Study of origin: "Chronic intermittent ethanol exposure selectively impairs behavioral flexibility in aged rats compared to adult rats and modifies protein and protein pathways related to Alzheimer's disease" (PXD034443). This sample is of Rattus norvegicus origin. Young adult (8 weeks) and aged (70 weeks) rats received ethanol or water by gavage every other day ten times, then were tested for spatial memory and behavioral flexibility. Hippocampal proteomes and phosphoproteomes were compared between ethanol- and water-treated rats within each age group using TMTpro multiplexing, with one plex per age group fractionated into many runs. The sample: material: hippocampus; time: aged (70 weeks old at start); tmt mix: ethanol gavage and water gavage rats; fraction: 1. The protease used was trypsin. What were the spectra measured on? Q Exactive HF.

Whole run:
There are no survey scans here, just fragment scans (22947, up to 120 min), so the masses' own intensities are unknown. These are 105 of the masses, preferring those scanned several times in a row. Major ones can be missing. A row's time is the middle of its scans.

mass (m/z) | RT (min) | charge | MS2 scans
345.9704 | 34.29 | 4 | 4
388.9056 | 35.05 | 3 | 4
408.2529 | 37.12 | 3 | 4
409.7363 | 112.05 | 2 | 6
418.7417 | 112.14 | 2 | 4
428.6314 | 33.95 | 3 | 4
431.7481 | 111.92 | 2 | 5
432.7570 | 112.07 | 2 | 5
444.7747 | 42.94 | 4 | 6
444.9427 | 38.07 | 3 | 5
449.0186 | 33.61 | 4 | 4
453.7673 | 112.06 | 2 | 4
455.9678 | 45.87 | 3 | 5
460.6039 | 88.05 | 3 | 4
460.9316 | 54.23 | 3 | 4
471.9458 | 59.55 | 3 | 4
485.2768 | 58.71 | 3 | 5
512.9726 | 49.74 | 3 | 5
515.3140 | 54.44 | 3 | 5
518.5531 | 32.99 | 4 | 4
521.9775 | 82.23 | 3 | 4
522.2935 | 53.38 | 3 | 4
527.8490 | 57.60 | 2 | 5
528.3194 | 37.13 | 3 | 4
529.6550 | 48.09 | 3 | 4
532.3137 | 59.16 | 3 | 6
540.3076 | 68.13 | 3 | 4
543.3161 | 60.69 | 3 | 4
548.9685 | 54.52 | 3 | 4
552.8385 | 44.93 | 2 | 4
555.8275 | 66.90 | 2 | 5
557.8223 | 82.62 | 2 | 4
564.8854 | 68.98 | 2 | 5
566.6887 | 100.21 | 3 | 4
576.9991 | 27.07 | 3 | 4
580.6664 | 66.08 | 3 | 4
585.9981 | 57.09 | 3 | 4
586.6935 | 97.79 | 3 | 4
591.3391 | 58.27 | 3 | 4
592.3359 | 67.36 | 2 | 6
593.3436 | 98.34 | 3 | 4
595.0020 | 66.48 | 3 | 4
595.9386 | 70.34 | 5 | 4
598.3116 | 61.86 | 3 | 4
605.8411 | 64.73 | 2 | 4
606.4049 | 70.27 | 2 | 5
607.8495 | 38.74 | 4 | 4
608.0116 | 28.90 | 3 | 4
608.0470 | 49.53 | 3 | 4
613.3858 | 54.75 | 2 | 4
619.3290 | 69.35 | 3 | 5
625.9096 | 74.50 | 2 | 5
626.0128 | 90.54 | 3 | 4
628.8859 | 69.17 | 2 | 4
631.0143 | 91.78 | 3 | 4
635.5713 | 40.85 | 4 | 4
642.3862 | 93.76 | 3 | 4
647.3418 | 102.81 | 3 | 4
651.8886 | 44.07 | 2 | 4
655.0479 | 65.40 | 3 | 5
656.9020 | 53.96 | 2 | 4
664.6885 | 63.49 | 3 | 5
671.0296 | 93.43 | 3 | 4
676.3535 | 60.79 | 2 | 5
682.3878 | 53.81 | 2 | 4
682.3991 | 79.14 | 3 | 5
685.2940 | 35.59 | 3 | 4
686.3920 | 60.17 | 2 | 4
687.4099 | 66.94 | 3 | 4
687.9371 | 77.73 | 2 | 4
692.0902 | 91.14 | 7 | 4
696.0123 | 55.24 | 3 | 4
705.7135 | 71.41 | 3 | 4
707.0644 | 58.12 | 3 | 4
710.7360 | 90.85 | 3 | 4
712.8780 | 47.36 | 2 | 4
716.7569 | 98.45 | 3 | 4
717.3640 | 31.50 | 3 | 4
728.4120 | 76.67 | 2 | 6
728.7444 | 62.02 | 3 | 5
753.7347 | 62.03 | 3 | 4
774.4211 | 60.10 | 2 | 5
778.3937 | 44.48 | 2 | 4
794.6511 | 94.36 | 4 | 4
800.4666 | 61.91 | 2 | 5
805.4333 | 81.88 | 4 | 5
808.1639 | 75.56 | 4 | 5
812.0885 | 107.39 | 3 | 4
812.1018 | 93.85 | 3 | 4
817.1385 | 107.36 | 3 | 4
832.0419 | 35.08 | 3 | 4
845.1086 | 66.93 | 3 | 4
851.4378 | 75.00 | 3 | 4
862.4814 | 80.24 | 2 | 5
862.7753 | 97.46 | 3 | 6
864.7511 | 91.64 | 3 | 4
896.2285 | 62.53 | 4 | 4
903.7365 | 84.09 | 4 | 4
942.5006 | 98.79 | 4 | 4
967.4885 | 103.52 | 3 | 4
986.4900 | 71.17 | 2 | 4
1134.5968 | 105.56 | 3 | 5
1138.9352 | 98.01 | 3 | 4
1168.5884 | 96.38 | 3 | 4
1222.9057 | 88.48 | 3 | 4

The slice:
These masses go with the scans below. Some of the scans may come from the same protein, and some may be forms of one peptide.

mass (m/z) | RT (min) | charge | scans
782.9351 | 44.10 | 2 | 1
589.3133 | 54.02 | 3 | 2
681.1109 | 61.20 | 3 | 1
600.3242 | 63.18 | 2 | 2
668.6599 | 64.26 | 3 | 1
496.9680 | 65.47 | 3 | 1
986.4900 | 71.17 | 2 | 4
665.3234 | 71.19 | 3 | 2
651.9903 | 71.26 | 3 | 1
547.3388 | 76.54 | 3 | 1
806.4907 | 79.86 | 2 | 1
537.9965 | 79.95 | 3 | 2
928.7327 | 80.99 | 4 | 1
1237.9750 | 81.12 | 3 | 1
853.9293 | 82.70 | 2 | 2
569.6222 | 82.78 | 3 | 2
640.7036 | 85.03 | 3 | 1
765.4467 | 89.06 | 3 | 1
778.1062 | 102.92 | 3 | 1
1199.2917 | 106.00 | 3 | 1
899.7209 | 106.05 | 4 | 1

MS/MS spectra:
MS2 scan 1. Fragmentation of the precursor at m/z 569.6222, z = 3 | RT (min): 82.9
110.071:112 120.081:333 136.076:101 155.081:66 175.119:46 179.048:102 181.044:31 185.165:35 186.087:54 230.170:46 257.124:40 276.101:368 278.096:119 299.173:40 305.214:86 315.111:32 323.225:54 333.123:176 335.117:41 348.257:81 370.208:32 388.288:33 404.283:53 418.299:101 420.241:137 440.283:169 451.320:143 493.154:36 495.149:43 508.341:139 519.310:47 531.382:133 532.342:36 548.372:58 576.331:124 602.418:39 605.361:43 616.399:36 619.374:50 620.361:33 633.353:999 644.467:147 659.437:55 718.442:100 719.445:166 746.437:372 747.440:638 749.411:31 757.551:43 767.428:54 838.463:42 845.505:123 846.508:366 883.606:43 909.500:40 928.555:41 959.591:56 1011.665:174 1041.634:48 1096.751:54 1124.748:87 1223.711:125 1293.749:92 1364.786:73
Top candidate: [TMTpro]-DVGGIVLANAC[Carbamidomethyl]GPC[Carbamidomethyl]
Conf.: 99%
Fragment matches: 179.05 (y1), 257.12 (int ANA), 276.10 (y2), 299.17 (int LAN), 305.21 (cleaved tag), 315.11 (y3-H2O), 333.12 (y3), 370.21 (int LANA), 420.24 (b1), 493.15 (y4), 519.31 (b2), 576.33 (b3), 605.36 (a4), 633.35 (b4), 718.44 (a5), 746.44 (b5), 845.51 (b6)

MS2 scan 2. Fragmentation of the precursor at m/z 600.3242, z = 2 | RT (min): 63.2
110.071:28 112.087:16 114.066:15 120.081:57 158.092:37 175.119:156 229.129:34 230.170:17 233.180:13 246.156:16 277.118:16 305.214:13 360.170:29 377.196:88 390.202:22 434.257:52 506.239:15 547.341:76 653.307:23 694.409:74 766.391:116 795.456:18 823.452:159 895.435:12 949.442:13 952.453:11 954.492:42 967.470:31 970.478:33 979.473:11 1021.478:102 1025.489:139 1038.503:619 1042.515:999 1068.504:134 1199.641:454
Top candidate: [TMTpro]-ELFEMAR
Conf.: 99%
Fragment matches: 112.09 (imm R-NH3), 120.08 (imm F), 158.09 (y1-NH3), 175.12 (y1), 229.13 (y2-NH3), 246.16 (y2), 305.21 (cleaved tag), 360.17 (y3-NH3), 377.20 (y3), 390.20 (int LFE), 434.26 (b1), 506.24 (y4), 547.34 (b2), 653.31 (y5), 694.41 (b3), 766.39 (y6), 795.46 (a4), 823.45 (b4), 954.49 (b5), 1199.64 (precursor)

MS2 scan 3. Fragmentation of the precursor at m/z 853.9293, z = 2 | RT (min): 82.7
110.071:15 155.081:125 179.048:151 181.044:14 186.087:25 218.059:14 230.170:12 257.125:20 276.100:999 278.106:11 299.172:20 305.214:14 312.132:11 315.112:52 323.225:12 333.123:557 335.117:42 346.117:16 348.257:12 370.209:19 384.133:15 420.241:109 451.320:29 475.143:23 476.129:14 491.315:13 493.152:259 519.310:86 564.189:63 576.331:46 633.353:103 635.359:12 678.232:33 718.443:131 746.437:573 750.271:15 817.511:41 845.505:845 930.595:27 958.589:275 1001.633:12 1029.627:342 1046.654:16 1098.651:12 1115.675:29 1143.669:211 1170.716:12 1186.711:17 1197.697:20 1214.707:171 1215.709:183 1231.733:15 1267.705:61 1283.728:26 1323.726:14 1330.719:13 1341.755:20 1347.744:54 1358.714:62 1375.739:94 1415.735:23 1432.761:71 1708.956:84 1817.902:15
Same neutral mass as scan 1, in a different charge state and at about the same time. Recurring here: that scan's b3, b4, b5, b6, y1, y2, y3 and y4.
Top candidate: [TMTpro]-DVGGIVLANAC[Carbamidomethyl]GPC[Carbamidomethyl]
Conf.: 99%
Fragment matches: 155.08 (int GP), 179.05 (y1), 186.09 (int AN), 218.06 (int C[Carbamidomethyl]G), 257.13 (int ANA), 276.10 (y2), 299.17 (int LAN), 305.21 (cleaved tag), 315.11 (y3-H2O), 333.12 (y3), 346.12 (int NAC[Carbamidomethyl]), 370.21 (int LANA), 420.24 (b1), 475.14 (y4-H2O), 491.32 (a2), 493.15 (y4), 519.31 (b2), 564.19 (y5), 576.33 (b3), 633.35 (b4), 678.23 (y6), 718.44 (a5), 746.44 (b5), 817.51 (a6), 845.51 (b6), 930.60 (a7), 958.59 (b7), 1001.63 (a8), 1029.63 (b8), 1115.68 (a9), 1143.67 (b9), 1186.71 (a10), 1214.71 (b10), 1215.71 (b10 13C)

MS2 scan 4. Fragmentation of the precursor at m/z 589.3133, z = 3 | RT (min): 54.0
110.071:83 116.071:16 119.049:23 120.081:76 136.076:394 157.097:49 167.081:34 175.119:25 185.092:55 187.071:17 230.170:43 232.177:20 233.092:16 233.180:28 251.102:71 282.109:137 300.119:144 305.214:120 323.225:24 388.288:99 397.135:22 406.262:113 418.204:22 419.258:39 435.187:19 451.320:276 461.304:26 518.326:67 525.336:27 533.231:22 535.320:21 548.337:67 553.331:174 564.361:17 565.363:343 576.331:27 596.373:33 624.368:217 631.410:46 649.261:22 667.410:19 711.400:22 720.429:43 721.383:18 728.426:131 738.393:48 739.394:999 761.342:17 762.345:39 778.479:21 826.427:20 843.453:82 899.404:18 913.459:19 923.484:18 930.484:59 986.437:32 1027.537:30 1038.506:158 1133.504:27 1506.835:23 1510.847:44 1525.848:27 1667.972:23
Top candidate: [TMTpro]-TFADPSDYNK[TMTpro]
Conf.: 99%
Fragment matches: 120.08 (imm F), 136.08 (imm Y), 157.10 (int PS-CO), 167.08 (int PS-H2O), 185.09 (int PS), 187.07 (int AD), 282.11 (int DPS-H2O), 300.12 (int DPS), 305.21 (cleaved tag), 406.26 (b1), 451.32 (y1), 525.34 (a2), 535.32 (b2-H2O), 548.34 (y2-NH3), 553.33 (b2), 565.36 (y2), 596.37 (a3), 624.37 (b3), 711.40 (y3-NH3), 721.38 (b4-H2O), 728.43 (y3), 739.39 (b4), 826.43 (y4-NH3), 843.45 (y4), 913.46 (y5-NH3), 923.48 (b6), 930.48 (y5), 1027.54 (y6), 1038.51 (b7)

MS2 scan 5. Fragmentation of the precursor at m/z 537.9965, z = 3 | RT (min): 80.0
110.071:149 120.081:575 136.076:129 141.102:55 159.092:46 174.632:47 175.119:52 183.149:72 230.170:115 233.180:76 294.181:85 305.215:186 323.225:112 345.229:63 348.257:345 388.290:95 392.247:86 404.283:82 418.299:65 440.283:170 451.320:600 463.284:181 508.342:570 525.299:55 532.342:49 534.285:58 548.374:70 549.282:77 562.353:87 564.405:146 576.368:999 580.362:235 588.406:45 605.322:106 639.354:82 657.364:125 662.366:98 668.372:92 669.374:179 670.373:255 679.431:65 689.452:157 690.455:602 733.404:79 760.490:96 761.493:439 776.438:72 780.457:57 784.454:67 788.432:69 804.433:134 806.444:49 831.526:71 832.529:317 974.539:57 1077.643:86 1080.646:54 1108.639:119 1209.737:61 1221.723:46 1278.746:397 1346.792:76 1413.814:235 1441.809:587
Top candidate: [TMTpro]-SALIAALC[Carbamidomethyl]GK[TMTpro]
Conf.: 99%
Fragment matches: 305.22 (cleaved tag), 392.25 (b1), 451.32 (y1), 463.28 (b2), 508.34 (y2), 548.37 (a3), 576.37 (b3), 668.37 (y3), 689.45 (b4), 760.49 (b5), 831.53 (b6)

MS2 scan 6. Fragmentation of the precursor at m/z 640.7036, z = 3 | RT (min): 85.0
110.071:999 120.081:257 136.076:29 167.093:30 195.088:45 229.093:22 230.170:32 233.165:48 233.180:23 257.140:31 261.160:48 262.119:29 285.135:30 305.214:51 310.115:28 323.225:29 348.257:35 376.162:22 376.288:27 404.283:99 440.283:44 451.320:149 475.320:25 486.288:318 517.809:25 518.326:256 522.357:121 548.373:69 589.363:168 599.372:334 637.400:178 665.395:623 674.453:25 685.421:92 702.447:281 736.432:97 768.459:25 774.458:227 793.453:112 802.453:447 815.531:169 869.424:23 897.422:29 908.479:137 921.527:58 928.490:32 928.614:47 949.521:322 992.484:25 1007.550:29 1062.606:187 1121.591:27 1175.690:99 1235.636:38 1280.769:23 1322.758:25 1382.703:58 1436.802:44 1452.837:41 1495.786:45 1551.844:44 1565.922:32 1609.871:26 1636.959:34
Top candidate: [TMTpro]-VANLLLC[Carbamidomethyl]M[Oxidation]YAK[TMTpro]
Conf.: 99%
Fragment matches: 136.08 (imm Y), 305.21 (cleaved tag), 376.29 (a1), 404.28 (b1), 451.32 (y1), 475.32 (b2), 522.36 (y2), 589.36 (b3), 674.45 (a4), 685.42 (y3), 702.45 (b4), 768.46 (y4-CH4SO), 815.53 (b5), 928.49 (y5-CH4SO), 928.61 (b6), 992.48 (y5)

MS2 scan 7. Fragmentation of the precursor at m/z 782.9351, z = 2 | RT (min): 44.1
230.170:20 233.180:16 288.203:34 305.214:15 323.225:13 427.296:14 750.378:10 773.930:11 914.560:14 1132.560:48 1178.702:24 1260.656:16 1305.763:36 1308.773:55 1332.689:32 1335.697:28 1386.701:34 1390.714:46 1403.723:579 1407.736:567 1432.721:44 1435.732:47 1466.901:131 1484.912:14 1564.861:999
Top candidate: [TMTpro]-GC[Carbamidomethyl]YLATGSK[TMTpro]
Conf.: 60%
Fragment matches: 305.21 (cleaved tag), 773.93 (precursor-H2O++), 1564.86 (precursor)

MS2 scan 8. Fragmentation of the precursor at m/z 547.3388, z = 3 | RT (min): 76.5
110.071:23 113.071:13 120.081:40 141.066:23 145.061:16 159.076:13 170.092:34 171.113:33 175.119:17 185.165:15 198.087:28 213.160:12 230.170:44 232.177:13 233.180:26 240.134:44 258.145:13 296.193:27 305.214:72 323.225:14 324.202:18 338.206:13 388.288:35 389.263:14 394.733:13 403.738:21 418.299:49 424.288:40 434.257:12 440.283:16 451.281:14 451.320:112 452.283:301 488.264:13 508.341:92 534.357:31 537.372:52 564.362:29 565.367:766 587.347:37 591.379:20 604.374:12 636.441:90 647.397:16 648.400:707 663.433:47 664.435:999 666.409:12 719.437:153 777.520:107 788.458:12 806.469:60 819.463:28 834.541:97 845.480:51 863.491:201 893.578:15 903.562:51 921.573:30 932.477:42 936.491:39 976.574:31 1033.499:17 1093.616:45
Top candidate: [TMTpro]-FLVIGSAGT[Dehydrated]GK[TMTpro]
Conf.: 90%
Fragment matches: 113.07 (int GT[Dehydrated]-CO), 120.08 (imm F), 141.07 (int GT[Dehydrated]), 145.06 (int GS), 159.08 (int SA), 171.11 (int IG), 185.17 (int LV-CO), 198.09 (int GT[Dehydrated]G), 213.16 (int LV), 240.13 (int IGS-H2O), 258.15 (int IGS), 296.19 (y3++), 305.21 (cleaved tag), 394.73 (y6-H2O++), 403.74 (y6++), 424.29 (a1), 451.32 (y1), 452.28 (b1), 508.34 (y2), 537.37 (a2), 565.37 (b2), 591.38 (y3), 636.44 (a3), 648.40 (y4), 664.44 (b3), 719.44 (y5), 777.52 (b4), 788.46 (y6-H2O), 806.47 (y6), 834.54 (b5), 845.48 (y7-H2O), 863.49 (y7), 893.58 (a6), 903.56 (b6-H2O), 921.57 (b6), 976.57 (y8)

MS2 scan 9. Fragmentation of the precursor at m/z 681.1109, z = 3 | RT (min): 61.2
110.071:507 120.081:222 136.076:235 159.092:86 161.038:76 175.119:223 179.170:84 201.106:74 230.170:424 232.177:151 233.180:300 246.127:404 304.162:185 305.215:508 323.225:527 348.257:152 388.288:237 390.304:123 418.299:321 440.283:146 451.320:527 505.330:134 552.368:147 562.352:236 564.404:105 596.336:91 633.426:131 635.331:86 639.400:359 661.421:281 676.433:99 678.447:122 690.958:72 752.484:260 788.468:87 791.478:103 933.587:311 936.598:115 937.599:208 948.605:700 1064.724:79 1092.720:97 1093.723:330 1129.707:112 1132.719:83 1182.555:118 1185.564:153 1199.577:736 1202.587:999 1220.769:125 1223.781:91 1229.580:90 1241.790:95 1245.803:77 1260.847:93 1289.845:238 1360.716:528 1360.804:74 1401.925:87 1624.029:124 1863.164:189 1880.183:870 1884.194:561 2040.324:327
Top candidate: [TMTpro]-LSGVK[TMTpro]PVLSTK[TMTpro]
Conf.: 99%
Fragment matches: 305.22 (cleaved tag), 390.30 (a1), 418.30 (b1), 451.32 (y1), 505.33 (b2), 552.37 (y2), 562.35 (b3), 633.43 (a4), 639.40 (y3), 661.42 (b4), 676.43 (int SGVK[TMTpro]), 690.96 (y7++), 752.48 (y4), 948.61 (y6), 1093.72 (b5), 1289.85 (b7), 1624.03 (y10)

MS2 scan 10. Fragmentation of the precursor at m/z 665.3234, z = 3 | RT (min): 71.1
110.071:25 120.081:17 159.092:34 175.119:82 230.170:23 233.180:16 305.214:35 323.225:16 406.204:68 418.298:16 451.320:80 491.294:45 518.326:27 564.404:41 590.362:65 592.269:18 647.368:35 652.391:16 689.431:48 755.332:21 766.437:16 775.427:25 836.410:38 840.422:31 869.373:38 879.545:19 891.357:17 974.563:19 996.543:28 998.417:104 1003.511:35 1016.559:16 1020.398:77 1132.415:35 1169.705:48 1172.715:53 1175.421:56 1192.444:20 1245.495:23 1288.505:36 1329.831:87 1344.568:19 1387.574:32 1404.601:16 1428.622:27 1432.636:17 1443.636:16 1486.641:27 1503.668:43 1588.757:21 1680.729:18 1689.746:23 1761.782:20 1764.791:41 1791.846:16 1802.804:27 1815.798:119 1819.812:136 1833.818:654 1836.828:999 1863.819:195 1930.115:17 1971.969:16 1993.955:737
Top candidate: [TMTpro]-WVVIGDENYGEGSSR with a sodium ion in place of a proton (+21.982 Da) (unlocalised)
Conf.: 90%
Fragment matches: 159.09 (imm W), 175.12 (y1), 305.21 (cleaved tag), 406.20 (y4), 491.29 (b1), 590.36 (b2), 592.27 (y6), 689.43 (b3), 755.33 (y7), 869.37 (y8), 996.54 (b6), 998.42 (y9), 1175.42 (y11-NH3), 1192.44 (y11), 1288.51 (y12-NH3), 1387.57 (y13-NH3), 1404.60 (y13), 1486.64 (y14-NH3), 1503.67 (y14), 1588.76 (b11), 1802.80 (b14-NH3), 1993.96 (precursor)

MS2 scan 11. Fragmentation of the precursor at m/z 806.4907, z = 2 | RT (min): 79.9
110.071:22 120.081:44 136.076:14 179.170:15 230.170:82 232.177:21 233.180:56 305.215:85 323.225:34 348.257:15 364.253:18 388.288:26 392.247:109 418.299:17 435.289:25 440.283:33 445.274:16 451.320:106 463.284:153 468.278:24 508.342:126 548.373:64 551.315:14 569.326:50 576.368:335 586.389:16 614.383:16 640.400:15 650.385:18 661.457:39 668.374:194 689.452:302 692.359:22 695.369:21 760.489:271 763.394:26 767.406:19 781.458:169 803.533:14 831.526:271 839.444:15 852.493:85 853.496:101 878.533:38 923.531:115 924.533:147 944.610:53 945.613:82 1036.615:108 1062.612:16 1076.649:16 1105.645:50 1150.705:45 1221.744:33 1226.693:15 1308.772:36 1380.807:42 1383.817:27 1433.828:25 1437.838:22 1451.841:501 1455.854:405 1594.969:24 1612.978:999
Same neutral mass as scan 5, in a different charge state and at about the same time. Recurring here: that scan's b2, b3, b4, b5, b6, y1, y2 and y3.
Top candidate: [TMTpro]-SALIAALC[Carbamidomethyl]GK[TMTpro]
Conf.: 99%
Fragment matches: 305.22 (cleaved tag), 364.25 (a1), 392.25 (b1), 435.29 (a2), 445.27 (b2-H2O), 451.32 (y1), 463.28 (b2), 508.34 (y2), 548.37 (a3), 576.37 (b3), 661.46 (a4), 668.37 (y3), 689.45 (b4), 760.49 (b5), 781.46 (y4), 803.53 (a6), 831.53 (b6), 852.49 (y5), 923.53 (y6), 944.61 (b7), 1036.62 (y7)

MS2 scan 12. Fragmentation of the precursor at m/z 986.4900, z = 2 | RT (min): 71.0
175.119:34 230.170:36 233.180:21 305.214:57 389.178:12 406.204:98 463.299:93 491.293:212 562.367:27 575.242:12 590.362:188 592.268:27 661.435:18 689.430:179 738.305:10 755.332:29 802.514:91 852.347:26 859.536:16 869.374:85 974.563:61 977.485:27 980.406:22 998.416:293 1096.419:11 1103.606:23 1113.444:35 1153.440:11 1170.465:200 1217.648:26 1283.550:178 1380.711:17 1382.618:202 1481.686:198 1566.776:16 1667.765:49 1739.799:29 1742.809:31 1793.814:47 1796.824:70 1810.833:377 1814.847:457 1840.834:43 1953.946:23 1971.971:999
Compared with scan 10, this peptide measures about 21.98 Da lighter. The peaks in common include scan 10's b2, b3, y1, y4, y6, y7, y8 and y9. Shifted by that mass: scan 10's b6 to 974.56, b11 to 1566.78, y11 to 1170.47, y13 to 1382.62, y14 to 1481.69.
Top candidate: [TMTpro]-WVVIGDENYGEGSSR
Conf.: 99%
Fragment matches: 175.12 (y1), 305.21 (cleaved tag), 389.18 (y4-NH3), 406.20 (y4), 463.30 (a1), 491.29 (b1), 562.37 (a2), 575.24 (y6-NH3), 590.36 (b2), 592.27 (y6), 661.44 (a3), 689.43 (b3), 738.31 (y7-NH3), 755.33 (y7), 802.51 (b4), 852.35 (y8-NH3), 859.54 (b5), 869.37 (y8), 974.56 (b6), 977.49 (precursor-H2O++), 980.41 (y9-H2O), 998.42 (y9), 1096.42 (y10-NH3), 1103.61 (b7), 1113.44 (y10), 1153.44 (y11-NH3), 1170.47 (y11), 1217.65 (b8), 1283.55 (y12), 1380.71 (b9), 1382.62 (y13), 1481.69 (y14), 1566.78 (b11), 1971.97 (precursor)

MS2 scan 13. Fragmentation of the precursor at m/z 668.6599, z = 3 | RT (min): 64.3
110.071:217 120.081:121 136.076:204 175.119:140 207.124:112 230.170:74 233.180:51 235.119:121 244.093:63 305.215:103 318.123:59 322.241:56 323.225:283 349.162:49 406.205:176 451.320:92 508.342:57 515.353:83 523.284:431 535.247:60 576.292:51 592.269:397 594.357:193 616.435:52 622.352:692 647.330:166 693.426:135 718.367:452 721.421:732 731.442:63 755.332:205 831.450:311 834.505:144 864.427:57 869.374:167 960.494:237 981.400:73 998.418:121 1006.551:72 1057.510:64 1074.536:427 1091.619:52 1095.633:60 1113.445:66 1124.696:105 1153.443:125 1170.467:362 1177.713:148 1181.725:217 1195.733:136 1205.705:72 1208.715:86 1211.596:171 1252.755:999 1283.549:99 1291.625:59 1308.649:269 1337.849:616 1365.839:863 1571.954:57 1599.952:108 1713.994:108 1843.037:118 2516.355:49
Relative to scan 12, this peptide measures about 31.99 Da heavier. Recurring here: that scan's y4, y6, y7, y8, y9, y10, y11 and y12. Moved by the same mass: scan 12's b1 to 523.28, b2 to 622.35, b3 to 721.42, b4 to 834.51, b6 to 1006.55.
Top candidate: [TMTpro]-W[Dioxidation]VVIGDENYGEGSSR
Conf.: 90%
Fragment matches: 136.08 (imm Y), 175.12 (y1), 244.09 (int GEG), 305.22 (cleaved tag), 406.21 (y4), 523.28 (b1), 535.25 (y5), 592.27 (y6), 594.36 (a2), 622.35 (b2), 693.43 (a3), 721.42 (b3), 755.33 (y7), 834.51 (b4), 869.37 (y8), 981.40 (y9-NH3), 998.42 (y9), 1006.55 (b6), 1113.45 (y10), 1153.44 (y11-NH3), 1170.47 (y11), 1283.55 (y12)

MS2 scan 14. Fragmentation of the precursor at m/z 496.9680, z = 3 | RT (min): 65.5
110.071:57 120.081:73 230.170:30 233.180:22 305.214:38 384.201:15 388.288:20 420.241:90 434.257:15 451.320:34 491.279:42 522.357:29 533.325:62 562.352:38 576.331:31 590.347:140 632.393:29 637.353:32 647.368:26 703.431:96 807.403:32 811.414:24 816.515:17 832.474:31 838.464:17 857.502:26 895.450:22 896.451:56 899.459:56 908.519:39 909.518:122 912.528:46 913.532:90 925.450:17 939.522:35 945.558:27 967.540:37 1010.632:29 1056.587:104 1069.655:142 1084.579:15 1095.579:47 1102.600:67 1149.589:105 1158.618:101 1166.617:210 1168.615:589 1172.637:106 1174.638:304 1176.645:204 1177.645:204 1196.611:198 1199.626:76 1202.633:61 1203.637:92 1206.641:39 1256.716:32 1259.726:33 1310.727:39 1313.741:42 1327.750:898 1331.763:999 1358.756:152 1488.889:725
Top candidate: [TMTpro]-DLGLFSTK[TMTpro]
Conf.: 50%
Fragment matches: 120.08 (imm F), 305.21 (cleaved tag), 420.24 (b1), 451.32 (y1), 533.33 (b2), 562.35 (a3), 590.35 (b3), 703.43 (b4), 1069.66 (y7), 1488.89 (precursor)

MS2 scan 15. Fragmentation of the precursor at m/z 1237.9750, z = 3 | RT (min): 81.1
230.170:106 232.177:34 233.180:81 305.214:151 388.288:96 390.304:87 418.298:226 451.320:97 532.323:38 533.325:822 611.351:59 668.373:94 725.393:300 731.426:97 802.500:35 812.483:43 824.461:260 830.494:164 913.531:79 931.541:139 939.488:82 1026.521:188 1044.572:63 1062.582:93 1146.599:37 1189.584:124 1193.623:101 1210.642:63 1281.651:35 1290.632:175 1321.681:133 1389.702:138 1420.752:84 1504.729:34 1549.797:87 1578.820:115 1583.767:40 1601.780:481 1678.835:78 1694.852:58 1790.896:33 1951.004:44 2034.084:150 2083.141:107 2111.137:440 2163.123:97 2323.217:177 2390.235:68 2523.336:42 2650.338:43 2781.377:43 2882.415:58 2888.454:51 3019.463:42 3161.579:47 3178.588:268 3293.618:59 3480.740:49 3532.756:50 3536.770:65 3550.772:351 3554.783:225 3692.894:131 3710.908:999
Top candidate: [TMTpro]-IDPTVTMMQVEEK[TMTpro]PDVTYSDVGGC[Carbamidomethyl]K[TMTpro]
Conf.: 99%
Fragment matches: 305.21 (cleaved tag), 390.30 (a1), 418.30 (b1), 451.32 (y1), 533.33 (b2), 611.35 (y2), 668.37 (y3), 725.39 (y4), 731.43 (b4), 802.50 (a5), 812.48 (b5-H2O), 824.46 (y5), 830.49 (b5), 913.53 (b6-H2O), 931.54 (b6), 939.49 (y6), 1026.52 (y7), 1044.57 (b7-H2O), 1062.58 (b7), 1189.58 (y8), 1193.62 (b8), 1290.63 (y9), 1321.68 (b9), 1389.70 (y10), 1420.75 (b10), 1504.73 (y11), 1549.80 (b11), 1583.77 (y12-H2O), 1601.78 (y12), 1678.84 (b12), 2034.08 (y13), 2083.14 (a13), 2111.14 (b13), 2163.12 (y14), 2323.22 (b15), 2523.34 (b17), 2650.34 (y18), 2781.38 (y19), 2882.42 (y20), 2888.45 (b20), 3161.58 (y23-H2O)

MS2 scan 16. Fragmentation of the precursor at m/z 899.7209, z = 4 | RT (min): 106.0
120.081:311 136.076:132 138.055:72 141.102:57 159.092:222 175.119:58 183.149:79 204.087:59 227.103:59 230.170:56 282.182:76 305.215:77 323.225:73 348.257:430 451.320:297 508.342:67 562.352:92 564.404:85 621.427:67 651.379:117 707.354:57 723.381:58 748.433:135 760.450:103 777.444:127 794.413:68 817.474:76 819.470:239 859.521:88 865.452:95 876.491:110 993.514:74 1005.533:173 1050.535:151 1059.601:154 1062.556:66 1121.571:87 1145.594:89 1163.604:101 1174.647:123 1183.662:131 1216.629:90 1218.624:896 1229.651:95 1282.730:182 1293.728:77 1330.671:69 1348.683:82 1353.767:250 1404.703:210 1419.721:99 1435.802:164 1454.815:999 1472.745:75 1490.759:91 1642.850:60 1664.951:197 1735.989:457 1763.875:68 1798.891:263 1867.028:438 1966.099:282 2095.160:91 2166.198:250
Top candidate: [TMTpro]-LGSWAGEGTAGGAALGALSFLWPAGGAAATGGLGYR
Conf.: 99%
Fragment matches: 120.08 (imm F), 136.08 (imm Y), 159.09 (imm W), 175.12 (y1), 305.22 (cleaved tag), 562.35 (b3), 723.38 (y7), 748.43 (b4), 794.41 (y8), 819.47 (b5), 865.45 (y9), 876.49 (b6), 993.51 (y11), 1005.53 (b7), 1050.54 (y12), 1062.56 (b8), 1121.57 (y13), 1145.59 (b9-H2O), 1163.60 (b9), 1216.63 (b10-H2O), 1218.62 (y14), 1330.67 (b12-H2O), 1348.68 (b12), 1404.70 (y15), 1419.72 (b13), 1472.75 (b14-H2O), 1490.76 (b14), 1642.85 (b16-H2O)

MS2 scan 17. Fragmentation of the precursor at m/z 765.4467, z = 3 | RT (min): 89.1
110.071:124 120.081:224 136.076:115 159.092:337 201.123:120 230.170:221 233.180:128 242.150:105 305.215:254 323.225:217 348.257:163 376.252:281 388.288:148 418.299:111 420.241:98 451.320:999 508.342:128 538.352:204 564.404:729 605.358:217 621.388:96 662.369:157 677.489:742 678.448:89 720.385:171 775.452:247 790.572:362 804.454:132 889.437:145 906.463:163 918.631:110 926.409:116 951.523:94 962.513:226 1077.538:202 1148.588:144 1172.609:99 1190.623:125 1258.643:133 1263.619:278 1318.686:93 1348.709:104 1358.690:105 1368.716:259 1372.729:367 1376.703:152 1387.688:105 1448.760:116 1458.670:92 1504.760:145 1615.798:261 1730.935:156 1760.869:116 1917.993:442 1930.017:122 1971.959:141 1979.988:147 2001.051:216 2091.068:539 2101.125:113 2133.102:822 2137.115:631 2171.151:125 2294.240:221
Top candidate: WDGK[TMTpro]DLEDLQILIK[TMTpro]
Conf.: 99%
Fragment matches: 159.09 (imm W), 305.22 (cleaved tag), 451.32 (y1), 564.40 (y2), 605.36 (int DGK[TMTpro]), 677.49 (y3), 720.39 (int DGK[TMTpro]D), 790.57 (y4), 889.44 (b5-NH3), 906.46 (b5), 918.63 (y5), 1148.59 (b7), 1263.62 (b8), 1348.71 (a9), 1358.69 (b9-H2O), 1376.70 (b9), 1504.76 (b10), 1730.94 (b12)

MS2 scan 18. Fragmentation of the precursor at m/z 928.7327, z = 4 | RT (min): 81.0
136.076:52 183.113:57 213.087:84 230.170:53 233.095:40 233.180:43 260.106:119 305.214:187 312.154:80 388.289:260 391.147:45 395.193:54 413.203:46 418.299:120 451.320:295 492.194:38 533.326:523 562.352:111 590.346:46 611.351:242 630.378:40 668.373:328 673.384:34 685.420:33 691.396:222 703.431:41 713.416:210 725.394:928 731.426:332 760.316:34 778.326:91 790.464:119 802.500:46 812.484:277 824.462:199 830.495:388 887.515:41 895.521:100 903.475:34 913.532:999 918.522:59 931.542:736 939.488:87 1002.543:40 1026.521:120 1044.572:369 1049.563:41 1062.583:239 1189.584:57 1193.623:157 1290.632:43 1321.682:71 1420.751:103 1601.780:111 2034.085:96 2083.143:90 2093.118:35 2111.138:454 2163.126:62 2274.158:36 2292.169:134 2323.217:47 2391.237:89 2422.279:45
The same neutral mass as scan 15, in a different charge state and at about the same time. The peaks in common include that scan's y5, y6, y7, y8, y9, y12, y13 and y14.
Top candidate: [TMTpro]-IDPTVTMMQVEEK[TMTpro]PDVTYSDVGGC[Carbamidomethyl]K[TMTpro]
Conf.: 99%
Fragment matches: 136.08 (imm Y), 213.09 (int DP), 233.10 (int TM), 260.11 (int MQ), 305.21 (cleaved tag), 312.15 (int PDV), 391.15 (int MMQ), 413.20 (int DPTV), 418.30 (b1), 451.32 (y1), 492.19 (int TMMQ), 533.33 (b2), 562.35 (int EK[TMTpro]), 611.35 (y2), 630.38 (b3), 668.37 (y3), 673.38 (int EEK[TMTpro]-H2O), 691.40 (int EEK[TMTpro]), 703.43 (a4), 713.42 (b4-H2O), 725.39 (y4), 731.43 (b4), 790.46 (int VEEK[TMTpro]), 802.50 (a5), 812.48 (b5-H2O), 824.46 (y5), 830.50 (b5), 913.53 (b6-H2O), 931.54 (b6), 939.49 (y6), 1026.52 (y7), 1044.57 (b7-H2O), 1062.58 (b7), 1189.58 (y8), 1193.62 (b8), 1290.63 (y9), 1321.68 (b9), 1420.75 (b10), 1601.78 (y12), 2034.09 (y13), 2083.14 (a13), 2093.12 (b13-H2O), 2111.14 (b13), 2163.13 (y14), 2274.16 (y15-H2O), 2292.17 (y15), 2323.22 (b15), 2391.24 (y16), 2422.28 (b16)

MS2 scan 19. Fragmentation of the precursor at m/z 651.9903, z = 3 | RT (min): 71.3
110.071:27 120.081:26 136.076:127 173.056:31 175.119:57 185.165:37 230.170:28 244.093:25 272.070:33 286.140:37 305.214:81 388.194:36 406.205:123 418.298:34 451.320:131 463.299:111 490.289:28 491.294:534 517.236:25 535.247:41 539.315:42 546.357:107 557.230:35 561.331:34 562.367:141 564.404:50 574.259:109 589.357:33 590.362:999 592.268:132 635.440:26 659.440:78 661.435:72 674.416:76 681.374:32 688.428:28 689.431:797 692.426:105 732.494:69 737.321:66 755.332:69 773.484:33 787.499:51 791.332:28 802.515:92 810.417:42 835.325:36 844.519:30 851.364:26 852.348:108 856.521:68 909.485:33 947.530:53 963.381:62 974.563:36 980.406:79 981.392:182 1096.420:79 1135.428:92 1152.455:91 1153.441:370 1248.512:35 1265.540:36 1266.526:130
Top candidate: unknown

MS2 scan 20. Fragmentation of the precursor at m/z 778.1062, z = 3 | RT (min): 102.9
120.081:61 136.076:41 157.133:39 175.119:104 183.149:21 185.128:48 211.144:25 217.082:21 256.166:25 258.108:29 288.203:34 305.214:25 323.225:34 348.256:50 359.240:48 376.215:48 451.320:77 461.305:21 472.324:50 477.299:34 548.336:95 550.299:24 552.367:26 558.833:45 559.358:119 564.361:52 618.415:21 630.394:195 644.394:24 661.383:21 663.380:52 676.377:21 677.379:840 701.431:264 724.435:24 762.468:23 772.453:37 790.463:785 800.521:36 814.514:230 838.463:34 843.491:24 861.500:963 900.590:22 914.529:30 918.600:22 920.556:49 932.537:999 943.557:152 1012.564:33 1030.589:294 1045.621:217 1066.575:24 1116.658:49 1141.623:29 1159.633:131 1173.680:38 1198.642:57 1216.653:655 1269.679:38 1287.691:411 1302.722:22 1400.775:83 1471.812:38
Top candidate: [TMTpro]-TAAELAAIAGESELAASLALR
Conf.: 99%
Fragment matches: 157.13 (int LA-CO), 175.12 (y1), 185.13 (int LA), 217.08 (int ES), 256.17 (int LAA), 258.11 (int AGE), 288.20 (y2), 305.21 (cleaved tag), 359.24 (y3), 472.32 (y4), 477.30 (b2), 548.34 (b3), 559.36 (y5), 630.39 (y6), 677.38 (b4), 701.43 (y7), 762.47 (a5), 772.45 (b5-H2O), 790.46 (b5), 814.51 (y8), 843.49 (b6-H2O), 861.50 (b6), 914.53 (b7-H2O), 932.54 (b7), 943.56 (y9), 1030.59 (y10), 1045.62 (b8), 1116.66 (b9), 1141.62 (y11-H2O), 1159.63 (y11), 1173.68 (b10), 1198.64 (y12-H2O), 1216.65 (y12), 1269.68 (y13-H2O), 1287.69 (y13), 1302.72 (b11), 1400.78 (y14), 1471.81 (y15)

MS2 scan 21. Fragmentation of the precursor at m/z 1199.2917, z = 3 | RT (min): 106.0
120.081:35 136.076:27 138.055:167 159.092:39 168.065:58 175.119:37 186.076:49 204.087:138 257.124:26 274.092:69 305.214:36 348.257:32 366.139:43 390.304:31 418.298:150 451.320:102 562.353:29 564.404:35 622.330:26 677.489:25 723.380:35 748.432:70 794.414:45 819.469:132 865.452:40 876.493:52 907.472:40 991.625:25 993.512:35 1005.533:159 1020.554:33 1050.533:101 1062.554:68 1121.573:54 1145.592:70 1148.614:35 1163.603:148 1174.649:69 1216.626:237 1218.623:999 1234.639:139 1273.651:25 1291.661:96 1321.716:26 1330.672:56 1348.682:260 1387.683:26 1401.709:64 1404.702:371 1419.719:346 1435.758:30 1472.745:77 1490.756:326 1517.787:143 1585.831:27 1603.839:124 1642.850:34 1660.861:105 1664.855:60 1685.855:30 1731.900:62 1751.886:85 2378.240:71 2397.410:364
Same neutral mass as scan 16, in a different charge state and at about the same time. Recurring here: that scan's y7, y8, y9, y11, y12, y13, y14 and y15.
Top candidate: [TMTpro]-LGSWAGEGTAGGAALGALSFLWPAGGAAATGGLGYR
Conf.: 99%
Fragment matches: 120.08 (imm F), 136.08 (imm Y), 159.09 (imm W), 175.12 (y1), 257.12 (int AGGA), 305.21 (cleaved tag), 390.30 (a1), 418.30 (b1), 562.35 (b3), 622.33 (y6), 723.38 (y7), 748.43 (b4), 794.41 (y8), 819.47 (b5), 865.45 (y9), 876.49 (b6), 993.51 (y11), 1005.53 (b7), 1050.53 (y12), 1062.55 (b8), 1121.57 (y13), 1145.59 (b9-H2O), 1163.60 (b9), 1216.63 (b10-H2O), 1218.62 (y14), 1234.64 (b10), 1273.65 (b11-H2O), 1291.66 (b11), 1330.67 (b12-H2O), 1348.68 (b12), 1387.68 (y15-NH3), 1401.71 (b13-H2O), 1404.70 (y15), 1419.72 (b13), 1472.75 (b14-H2O), 1490.76 (b14), 1517.79 (y16), 1585.83 (b15-H2O), 1603.84 (b15), 1642.85 (b16-H2O), 1660.86 (b16), 1664.86 (y17), 1731.90 (b17), 1751.89 (y18), 2378.24 (b22)

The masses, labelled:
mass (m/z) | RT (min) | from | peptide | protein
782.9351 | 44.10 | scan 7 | [TMTpro]-GC[Carbamidomethyl]YLATGSK[TMTpro] (uncertain) | Gemin5, if the peptide is right
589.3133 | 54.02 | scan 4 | [TMTpro]-TFADPSDYNK[TMTpro] | Aco2
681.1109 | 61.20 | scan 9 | [TMTpro]-LSGVK[TMTpro]PVLSTK[TMTpro] | Ube2o
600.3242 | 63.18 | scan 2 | [TMTpro]-ELFEMAR | Psmc2
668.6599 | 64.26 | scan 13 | [TMTpro]-W[Dioxidation]VVIGDENYGEGSSR | Aco2
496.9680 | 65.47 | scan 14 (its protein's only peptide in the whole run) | [TMTpro]-DLGLFSTK[TMTpro] (only a guess) | Kdm6a, if the peptide is right (rests on one peptide)
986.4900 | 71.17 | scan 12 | [TMTpro]-WVVIGDENYGEGSSR | Aco2
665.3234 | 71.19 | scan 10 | [TMTpro]-WVVIGDENYGEGSSR, carrying a sodium ion in place of a proton (+21.982 Da) at an undetermined site | Aco2
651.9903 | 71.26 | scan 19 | unassigned | -
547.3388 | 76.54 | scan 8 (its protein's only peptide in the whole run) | [TMTpro]-FLVIGSAGT[Dehydrated]GK[TMTpro] | Rab4b (rests on one peptide)
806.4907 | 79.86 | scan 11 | [TMTpro]-SALIAALC[Carbamidomethyl]GK[TMTpro] | Irgq
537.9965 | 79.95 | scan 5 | [TMTpro]-SALIAALC[Carbamidomethyl]GK[TMTpro] | Irgq
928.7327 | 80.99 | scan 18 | [TMTpro]-IDPTVTMMQVEEK[TMTpro]PDVTYSDVGGC[Carbamidomethyl]K[TMTpro] | Psmc2
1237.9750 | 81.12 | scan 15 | [TMTpro]-IDPTVTMMQVEEK[TMTpro]PDVTYSDVGGC[Carbamidomethyl]K[TMTpro] | Psmc2
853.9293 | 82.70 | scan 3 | [TMTpro]-DVGGIVLANAC[Carbamidomethyl]GPC[Carbamidomethyl] | Aco2
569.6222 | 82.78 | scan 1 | [TMTpro]-DVGGIVLANAC[Carbamidomethyl]GPC[Carbamidomethyl] | Aco2
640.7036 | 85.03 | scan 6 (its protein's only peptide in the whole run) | [TMTpro]-VANLLLC[Carbamidomethyl]M[Oxidation]YAK[TMTpro] | Lamtor2 (rests on one peptide)
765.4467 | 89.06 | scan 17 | WDGK[TMTpro]DLEDLQILIK[TMTpro] | Aco2
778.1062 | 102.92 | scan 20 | [TMTpro]-TAAELAAIAGESELAASLALR | Gemin5
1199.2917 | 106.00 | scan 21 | [TMTpro]-LGSWAGEGTAGGAALGALSFLWPAGGAAATGGLGYR | Irgq
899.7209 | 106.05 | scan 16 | [TMTpro]-LGSWAGEGTAGGAALGALSFLWPAGGAAATGGLGYR | Irgq

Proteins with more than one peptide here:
- Scans 1, 3, 4, 10, 12, 13 and 17: 4 peptides of Aconitate hydratase, mitochondrial (Aco2, Q9ER34). These scans cover residues 438-451, 574-587, 657-671 and 708-717 of its 780 residues.
- Scans 2, 15 and 18: 2 peptides of 26S proteasome regulatory subunit 7 (Psmc2, Q63347). These scans cover residues 157-181 and 259-265 of its 433 residues.
- Scans 5, 11, 16 and 21: 2 peptides of Immunity-related GTPase Q (Irgq, A0ABK0M2S5). These scans cover residues 141-150 and 640-675 of its 703 residues.